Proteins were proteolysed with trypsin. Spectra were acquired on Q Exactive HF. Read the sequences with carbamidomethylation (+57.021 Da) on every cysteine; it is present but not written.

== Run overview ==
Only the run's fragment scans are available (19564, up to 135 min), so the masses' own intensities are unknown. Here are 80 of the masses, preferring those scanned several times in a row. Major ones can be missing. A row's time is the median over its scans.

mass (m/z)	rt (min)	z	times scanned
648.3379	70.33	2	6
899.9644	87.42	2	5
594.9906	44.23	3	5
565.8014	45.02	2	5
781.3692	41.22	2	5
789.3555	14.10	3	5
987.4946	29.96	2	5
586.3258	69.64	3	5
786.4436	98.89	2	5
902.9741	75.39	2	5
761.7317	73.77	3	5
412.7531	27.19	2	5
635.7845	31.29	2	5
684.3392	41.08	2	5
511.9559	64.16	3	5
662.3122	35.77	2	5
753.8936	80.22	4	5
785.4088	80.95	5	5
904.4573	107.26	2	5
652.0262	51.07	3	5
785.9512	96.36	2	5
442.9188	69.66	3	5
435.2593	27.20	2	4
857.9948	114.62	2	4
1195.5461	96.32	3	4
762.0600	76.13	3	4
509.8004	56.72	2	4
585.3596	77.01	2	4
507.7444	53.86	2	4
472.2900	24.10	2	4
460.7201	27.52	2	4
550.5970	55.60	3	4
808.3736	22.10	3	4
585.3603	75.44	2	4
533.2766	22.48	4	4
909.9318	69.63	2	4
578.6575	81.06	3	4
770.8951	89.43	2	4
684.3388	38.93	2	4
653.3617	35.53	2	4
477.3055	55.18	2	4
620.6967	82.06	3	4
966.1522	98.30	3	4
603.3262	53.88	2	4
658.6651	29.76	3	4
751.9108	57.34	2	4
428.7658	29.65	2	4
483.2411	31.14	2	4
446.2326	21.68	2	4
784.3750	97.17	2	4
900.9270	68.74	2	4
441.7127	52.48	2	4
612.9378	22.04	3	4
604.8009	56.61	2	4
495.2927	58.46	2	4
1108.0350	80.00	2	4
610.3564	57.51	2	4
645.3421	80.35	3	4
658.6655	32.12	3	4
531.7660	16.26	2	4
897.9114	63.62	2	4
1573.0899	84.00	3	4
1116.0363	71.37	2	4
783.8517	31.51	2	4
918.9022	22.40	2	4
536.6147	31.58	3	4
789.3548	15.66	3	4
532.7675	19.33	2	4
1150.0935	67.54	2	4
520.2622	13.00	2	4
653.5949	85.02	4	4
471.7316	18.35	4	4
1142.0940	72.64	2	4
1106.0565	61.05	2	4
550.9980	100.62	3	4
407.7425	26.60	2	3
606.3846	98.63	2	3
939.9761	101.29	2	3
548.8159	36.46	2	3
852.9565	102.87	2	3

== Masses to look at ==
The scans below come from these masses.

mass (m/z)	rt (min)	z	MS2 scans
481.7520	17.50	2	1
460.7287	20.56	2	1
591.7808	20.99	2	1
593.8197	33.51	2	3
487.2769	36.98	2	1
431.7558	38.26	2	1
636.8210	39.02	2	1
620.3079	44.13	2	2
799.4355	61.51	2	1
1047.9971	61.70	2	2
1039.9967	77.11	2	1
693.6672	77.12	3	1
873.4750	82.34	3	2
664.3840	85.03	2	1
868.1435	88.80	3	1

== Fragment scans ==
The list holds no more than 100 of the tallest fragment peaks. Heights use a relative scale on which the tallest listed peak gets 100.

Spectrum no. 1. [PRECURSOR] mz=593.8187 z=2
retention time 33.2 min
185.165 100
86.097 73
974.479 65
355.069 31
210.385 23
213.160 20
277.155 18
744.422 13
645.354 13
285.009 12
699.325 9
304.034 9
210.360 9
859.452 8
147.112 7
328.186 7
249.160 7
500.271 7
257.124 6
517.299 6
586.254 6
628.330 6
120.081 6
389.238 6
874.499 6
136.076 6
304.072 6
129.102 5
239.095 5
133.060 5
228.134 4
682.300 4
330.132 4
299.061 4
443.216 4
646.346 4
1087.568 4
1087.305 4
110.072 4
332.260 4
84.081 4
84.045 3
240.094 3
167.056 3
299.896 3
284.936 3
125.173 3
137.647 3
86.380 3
Peak identities:
84.045 → E-H2O immonium
84.081 → K-NH3 immonium
86.097 → L/I immonium
129.102 → y1-H2O
147.112 → y1
185.165 → a2
213.160 → b2
228.134 → int(VQ)
257.124 → int(QQ)
328.186 → b3
330.132 → int(DDV)
389.238 → y3
443.216 → b4
500.271 → y4-NH3
517.299 → y4
628.330 → y5-NH3
645.354 → y5
744.422 → y6
859.452 → y7
974.479 → y8
1087.568 → y9
Proposed peptides:
1. VIDDVQQLEK 99%

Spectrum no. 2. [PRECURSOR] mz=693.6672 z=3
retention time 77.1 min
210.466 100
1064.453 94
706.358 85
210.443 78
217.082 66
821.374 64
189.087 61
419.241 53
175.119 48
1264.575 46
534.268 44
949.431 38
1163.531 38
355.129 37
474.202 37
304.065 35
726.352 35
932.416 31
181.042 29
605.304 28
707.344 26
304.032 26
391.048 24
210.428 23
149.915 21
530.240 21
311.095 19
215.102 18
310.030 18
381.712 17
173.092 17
Peak identities:
173.092 → int(AT)
175.119 → y1
189.087 → a2
215.102 → int(VD)
217.082 → b2
419.241 → y3
530.240 → b5
534.268 → y4
605.304 → y5
706.358 → y6
821.374 → y7
932.416 → y8-NH3
949.431 → y8
1064.453 → y9
1163.531 → y10
1264.575 → y11
Proposed peptides:
1. SEVDVATITVDQDTADMLR 99%

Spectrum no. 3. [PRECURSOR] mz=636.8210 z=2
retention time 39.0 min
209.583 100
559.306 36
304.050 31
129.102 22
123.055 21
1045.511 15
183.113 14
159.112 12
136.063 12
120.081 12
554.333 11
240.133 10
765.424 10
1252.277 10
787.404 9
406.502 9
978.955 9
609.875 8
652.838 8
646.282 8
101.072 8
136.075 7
Peak identities:
129.102 → y1-H2O
559.306 → y5
787.404 → y7
1045.511 → y9
Proposed peptides:
1. LNEEDLPISDK 90%

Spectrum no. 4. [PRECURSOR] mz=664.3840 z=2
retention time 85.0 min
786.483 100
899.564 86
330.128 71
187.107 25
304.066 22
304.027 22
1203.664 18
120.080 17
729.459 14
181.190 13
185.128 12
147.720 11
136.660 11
Peak identities:
185.128 → int(LA)
187.107 → a2
330.128 → b3
729.459 → y7
786.483 → y8
899.564 → y9
Proposed peptides:
1. VDDVLGSGLALLR 90%

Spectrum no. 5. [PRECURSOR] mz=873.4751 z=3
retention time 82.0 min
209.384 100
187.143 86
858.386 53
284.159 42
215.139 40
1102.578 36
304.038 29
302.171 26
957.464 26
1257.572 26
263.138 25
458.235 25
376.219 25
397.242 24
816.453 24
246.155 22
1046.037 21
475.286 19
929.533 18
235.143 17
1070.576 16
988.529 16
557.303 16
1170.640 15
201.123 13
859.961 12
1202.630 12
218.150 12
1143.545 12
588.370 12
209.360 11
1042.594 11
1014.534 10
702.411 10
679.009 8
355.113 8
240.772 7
Peak identities:
187.143 → a2
201.123 → y2-NH3
215.139 → b2
218.150 → y2
284.159 → b3-H2O
302.171 → b3
397.242 → b4-H2O
475.286 → y5
588.370 → y6
702.411 → y7
816.453 → y8
859.961 → y16(2+)
929.533 → y9
988.529 → y19(2+)
1046.037 → y20(2+)
1070.576 → y21-CH4SO(2+)
1102.578 → y21(2+)
1170.640 → y23-CH4SO(2+)
1202.630 → y23(2+)
Proposed peptides:
1. TLSIIDSGIGM[Oxidation]TKQDLINNLGTVAK 99%

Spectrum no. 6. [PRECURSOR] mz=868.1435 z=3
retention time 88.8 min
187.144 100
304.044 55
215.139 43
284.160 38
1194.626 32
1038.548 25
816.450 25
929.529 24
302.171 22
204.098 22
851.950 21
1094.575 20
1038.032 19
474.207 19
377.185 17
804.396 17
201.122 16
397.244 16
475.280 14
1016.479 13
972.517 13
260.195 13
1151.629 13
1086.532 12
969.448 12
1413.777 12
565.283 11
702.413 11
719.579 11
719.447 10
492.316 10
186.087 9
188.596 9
Relative to scan 5, the neutral mass is about 15.99 Da lighter. Shared peaks include that scan's b2, b3, y5, y7, y8 and y9. Moved by the same mass, divided by the ion's charge: that scan's y16(2+) to 851.950, y20(2+) to 1038.032, y21(2+) to 1094.575, y23(2+) to 1194.626.
Peak identities:
187.144 → a2
201.122 → y2-NH3
215.139 → b2
284.160 → b3-H2O
302.171 → b3
397.244 → b4-H2O
475.280 → y5
702.413 → y7
816.450 → y8
851.950 → y16(2+)
929.529 → y9
1038.032 → y20(2+)
1094.575 → y21(2+)
1194.626 → y23(2+)
1413.777 → y13
Proposed peptides:
1. TLSIIDSGIGMTKQDLINNLGTVAK 90%

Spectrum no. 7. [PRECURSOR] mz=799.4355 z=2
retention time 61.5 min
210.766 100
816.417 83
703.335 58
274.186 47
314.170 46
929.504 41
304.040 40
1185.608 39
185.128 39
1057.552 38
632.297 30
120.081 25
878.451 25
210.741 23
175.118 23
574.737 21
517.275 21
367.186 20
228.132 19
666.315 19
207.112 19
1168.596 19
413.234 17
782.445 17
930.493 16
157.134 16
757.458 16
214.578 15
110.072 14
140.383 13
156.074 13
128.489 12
Peak identities:
157.134 → a2
175.118 → y1
185.128 → b2
228.132 → int(VQ)
274.186 → y2
314.170 → b3
413.234 → b4
517.275 → y4
632.297 → y5
703.335 → y6
782.445 → b7
816.417 → y7
929.504 → y8
1057.552 → y9
1168.596 → y10-NH3
1185.608 → y10
Proposed peptides:
1. LAEVQQILADQDVR 90%

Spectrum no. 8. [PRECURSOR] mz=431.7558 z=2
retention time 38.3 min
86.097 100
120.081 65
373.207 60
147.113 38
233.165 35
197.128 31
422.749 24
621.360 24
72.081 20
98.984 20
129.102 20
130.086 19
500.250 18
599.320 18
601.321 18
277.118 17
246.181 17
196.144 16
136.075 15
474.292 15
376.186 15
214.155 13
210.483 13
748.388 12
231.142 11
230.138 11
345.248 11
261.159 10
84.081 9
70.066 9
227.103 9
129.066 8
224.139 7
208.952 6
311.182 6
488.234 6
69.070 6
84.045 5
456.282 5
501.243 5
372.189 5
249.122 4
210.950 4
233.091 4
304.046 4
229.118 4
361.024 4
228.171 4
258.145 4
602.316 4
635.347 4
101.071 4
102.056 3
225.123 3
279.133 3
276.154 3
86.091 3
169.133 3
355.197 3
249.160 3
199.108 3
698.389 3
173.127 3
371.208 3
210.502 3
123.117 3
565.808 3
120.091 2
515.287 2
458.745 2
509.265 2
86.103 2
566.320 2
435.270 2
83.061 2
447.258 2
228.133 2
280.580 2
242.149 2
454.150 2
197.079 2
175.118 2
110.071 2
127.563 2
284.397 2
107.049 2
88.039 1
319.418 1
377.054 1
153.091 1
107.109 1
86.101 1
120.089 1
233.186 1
Peak identities:
72.081 → V immonium
84.045 → E-H2O immonium
84.081 → K-NH3 immonium
86.097 → L/I immonium
101.071 → a1
102.056 → E immonium
120.081 → F immonium
129.102 → y1-H2O
130.086 → y1-NH3
147.113 → y1
214.155 → a2
224.139 → b2-H2O
225.123 → b2-NH3
228.171 → y2-H2O
229.118 → int(EV)
233.165 → int(IF-CO)
242.149 → b2
246.181 → y2
249.122 → int(FE-CO)
261.159 → int(IF)
277.118 → int(FE)
311.182 → y5(2+)
345.248 → y3
371.208 → b3-H2O
372.189 → b3-NH3
376.186 → int(FEV)
422.749 → prec-H2O(2+)
456.282 → y4-H2O
474.292 → y4
500.250 → b4-H2O
599.320 → b5-H2O
621.360 → y5
698.389 → b6-H2O
Proposed peptides:
1. QIFEVVK 99%

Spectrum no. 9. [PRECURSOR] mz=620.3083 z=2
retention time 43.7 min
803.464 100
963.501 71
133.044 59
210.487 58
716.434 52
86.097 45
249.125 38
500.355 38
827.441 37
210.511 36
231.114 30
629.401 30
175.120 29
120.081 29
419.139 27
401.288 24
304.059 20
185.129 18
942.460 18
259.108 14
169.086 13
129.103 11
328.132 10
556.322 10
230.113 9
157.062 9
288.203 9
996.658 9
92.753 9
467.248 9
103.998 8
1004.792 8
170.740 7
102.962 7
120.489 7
Peak identities:
86.097 → L/I immonium
120.081 → F immonium
133.044 → C(cam) immonium
175.120 → y1
249.125 → a2
259.108 → b2-H2O
288.203 → y2
401.288 → y3
419.139 → b3-H2O
500.355 → y4
629.401 → y5
716.434 → y6
803.464 → y7
963.501 → y8
Proposed peptides:
1. EFCSSEVIIR 99%

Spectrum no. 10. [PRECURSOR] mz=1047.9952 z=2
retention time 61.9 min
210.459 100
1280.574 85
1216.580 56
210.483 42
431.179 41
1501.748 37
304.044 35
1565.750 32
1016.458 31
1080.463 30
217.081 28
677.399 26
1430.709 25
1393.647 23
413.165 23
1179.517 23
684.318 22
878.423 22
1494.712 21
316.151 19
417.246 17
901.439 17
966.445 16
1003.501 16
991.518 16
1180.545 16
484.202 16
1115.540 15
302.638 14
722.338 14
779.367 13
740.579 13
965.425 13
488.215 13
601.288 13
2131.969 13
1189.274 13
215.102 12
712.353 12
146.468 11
Compared with scan 2, this peptide measures about 16.00 Da heavier. Shared peaks include scan 2's b2. Moved by the same mass: that scan's y6 to 722.338, y8 to 965.425, y9 to 1080.463, y10 to 1179.517, y11 to 1280.574.
Peak identities:
217.081 → b2
316.151 → b3
413.165 → b4-H2O
431.179 → b4
601.288 → b6
684.318 → b7-H2O
722.338 → y6
901.439 → y8-CH4SO
965.425 → y8
1016.458 → y9-CH4SO
1080.463 → y9
1179.517 → y10
1216.580 → y11-CH4SO
1280.574 → y11
1393.647 → y12
1430.709 → y13-CH4SO
1494.712 → y13
1501.748 → y14-CH4SO
1565.750 → y14
Proposed peptides:
1. SEVDVATITVDQDTADM[Oxidation]LR 99%

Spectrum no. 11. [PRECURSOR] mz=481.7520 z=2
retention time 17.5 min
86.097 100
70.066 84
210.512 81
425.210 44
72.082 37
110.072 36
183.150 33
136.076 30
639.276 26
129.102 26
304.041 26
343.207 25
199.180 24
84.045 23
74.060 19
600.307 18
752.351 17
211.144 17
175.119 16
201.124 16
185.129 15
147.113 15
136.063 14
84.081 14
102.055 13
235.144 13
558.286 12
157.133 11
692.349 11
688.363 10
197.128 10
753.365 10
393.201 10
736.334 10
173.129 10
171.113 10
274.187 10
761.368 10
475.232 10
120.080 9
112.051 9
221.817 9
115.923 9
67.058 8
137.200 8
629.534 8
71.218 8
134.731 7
Peak identities: none made
Proposed peptides: no reliable match

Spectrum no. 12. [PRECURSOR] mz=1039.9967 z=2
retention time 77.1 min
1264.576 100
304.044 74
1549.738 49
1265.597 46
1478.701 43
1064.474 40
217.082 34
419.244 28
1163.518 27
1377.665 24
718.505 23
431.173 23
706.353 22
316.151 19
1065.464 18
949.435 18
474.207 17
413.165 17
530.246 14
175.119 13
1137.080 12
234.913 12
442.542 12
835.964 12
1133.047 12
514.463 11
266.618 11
Same neutral mass as scan 2, in a different charge state and at about the same time. Recurring here: scan 2's b5, y1, y3, y6, y8, y9, y10 and y11.
Peak identities:
175.119 → y1
217.082 → b2
316.151 → b3
413.165 → b4-H2O
419.244 → y3
431.173 → b4
530.246 → b5
706.353 → y6
949.435 → y8
1064.474 → y9
1163.518 → y10
1264.576 → y11
1377.665 → y12
1478.701 → y13
1549.738 → y14
Proposed peptides:
1. SEVDVATITVDQDTADMLR 99%

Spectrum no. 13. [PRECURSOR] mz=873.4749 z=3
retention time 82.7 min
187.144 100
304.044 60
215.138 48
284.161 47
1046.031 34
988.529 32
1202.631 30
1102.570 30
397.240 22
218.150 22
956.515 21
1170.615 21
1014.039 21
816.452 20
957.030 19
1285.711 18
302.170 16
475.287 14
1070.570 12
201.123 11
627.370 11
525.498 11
The same precursor as scan 5. Shared peaks include that scan's b3, y2, y5, y8, y19(2+), y20(2+), y21(2+) and y23(2+).
Peak identities:
187.144 → a2
201.123 → y2-NH3
215.138 → b2
218.150 → y2
284.161 → b3-H2O
302.170 → b3
397.240 → b4-H2O
475.287 → y5
816.452 → y8
988.529 → y19(2+)
1014.039 → y20-CH4SO(2+)
1046.031 → y20(2+)
1102.570 → y21(2+)
1202.631 → y23(2+)
1285.711 → y12
Proposed peptides:
1. TLSIIDSGIGM[Oxidation]TKQDLINNLGTVAK 90%

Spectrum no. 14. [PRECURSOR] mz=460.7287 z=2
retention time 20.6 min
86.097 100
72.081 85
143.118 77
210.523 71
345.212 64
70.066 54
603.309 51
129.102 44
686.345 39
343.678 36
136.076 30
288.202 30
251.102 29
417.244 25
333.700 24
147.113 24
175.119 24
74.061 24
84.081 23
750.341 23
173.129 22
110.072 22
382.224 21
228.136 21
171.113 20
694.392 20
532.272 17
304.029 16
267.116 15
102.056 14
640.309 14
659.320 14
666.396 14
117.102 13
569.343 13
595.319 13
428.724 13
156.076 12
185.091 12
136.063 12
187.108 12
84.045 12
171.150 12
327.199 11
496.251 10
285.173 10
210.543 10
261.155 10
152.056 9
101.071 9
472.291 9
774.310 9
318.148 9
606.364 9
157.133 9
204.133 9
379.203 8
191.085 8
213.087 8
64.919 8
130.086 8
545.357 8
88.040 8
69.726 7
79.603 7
Peak identities:
84.045 → E-H2O immonium
86.097 → L/I immonium
88.040 → D immonium
102.056 → E immonium
143.118 → a2
171.113 → b2
175.119 → y1
288.202 → y2
318.148 → b3
417.244 → y3
532.272 → y4
603.309 → y5
686.345 → y6-CH4SO
750.341 → y6
Proposed peptides:
1. GLM[Oxidation]ADEIR 99%

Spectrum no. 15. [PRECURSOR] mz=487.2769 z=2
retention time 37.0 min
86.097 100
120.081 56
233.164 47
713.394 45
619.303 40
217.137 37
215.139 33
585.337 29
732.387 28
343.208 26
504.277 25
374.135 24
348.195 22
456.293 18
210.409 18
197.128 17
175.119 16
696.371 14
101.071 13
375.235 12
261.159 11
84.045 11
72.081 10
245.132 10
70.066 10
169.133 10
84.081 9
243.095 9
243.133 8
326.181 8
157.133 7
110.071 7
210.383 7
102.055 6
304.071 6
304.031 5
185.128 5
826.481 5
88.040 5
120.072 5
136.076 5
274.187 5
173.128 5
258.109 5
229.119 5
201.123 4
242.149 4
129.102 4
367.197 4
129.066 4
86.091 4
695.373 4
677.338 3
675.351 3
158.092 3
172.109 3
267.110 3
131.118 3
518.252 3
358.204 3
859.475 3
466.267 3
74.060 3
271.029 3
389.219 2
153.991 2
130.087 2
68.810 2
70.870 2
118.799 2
Peak identities:
70.066 → P immonium
84.045 → E-H2O immonium
86.097 → L/I immonium
101.071 → Q immonium
102.055 → E immonium
120.081 → F immonium
158.092 → y1-NH3
175.119 → y1
233.164 → a2
242.149 → int(LQ)
258.109 → int(QE)
261.159 → b2
326.181 → y3-NH3
343.208 → y3
348.195 → y6-H2O(2+)
389.219 → b3
456.293 → y4
585.337 → y5
696.371 → y6-NH3
713.394 → y6
826.481 → y7
Proposed peptides:
1. FLQELPAR 99%
Likely co-fragmented peptide: EILDESLR, charge 2, m/z 487.76; its peaks: b2 243.133, y3 375.235, y4 504.277, y5 619.303, y6 732.387

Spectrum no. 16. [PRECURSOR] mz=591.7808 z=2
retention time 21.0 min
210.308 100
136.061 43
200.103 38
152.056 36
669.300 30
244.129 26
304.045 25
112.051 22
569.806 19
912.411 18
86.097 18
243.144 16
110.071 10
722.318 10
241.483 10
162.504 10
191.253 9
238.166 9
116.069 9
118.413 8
Peak identities:
110.071 → H immonium
200.103 → b3
244.129 → y2
669.300 → y6-NH3
912.411 → y8
Proposed peptides:
1. AGAAPEFHASPQ 90%

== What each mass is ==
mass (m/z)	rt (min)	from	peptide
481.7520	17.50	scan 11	no label
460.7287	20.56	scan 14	GLM[Oxidation]ADEIR
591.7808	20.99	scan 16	AGAAPEFHASPQ
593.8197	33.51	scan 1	VIDDVQQLEK
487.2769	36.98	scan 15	FLQELPAR
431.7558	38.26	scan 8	QIFEVVK
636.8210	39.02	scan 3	LNEEDLPISDK
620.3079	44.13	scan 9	EFCSSEVIIR
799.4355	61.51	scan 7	LAEVQQILADQDVR
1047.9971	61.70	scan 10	SEVDVATITVDQDTADM[Oxidation]LR
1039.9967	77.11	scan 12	SEVDVATITVDQDTADMLR
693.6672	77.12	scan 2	SEVDVATITVDQDTADMLR
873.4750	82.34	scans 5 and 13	TLSIIDSGIGM[Oxidation]TKQDLINNLGTVAK
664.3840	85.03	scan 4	VDDVLGSGLALLR
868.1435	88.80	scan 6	TLSIIDSGIGMTKQDLINNLGTVAK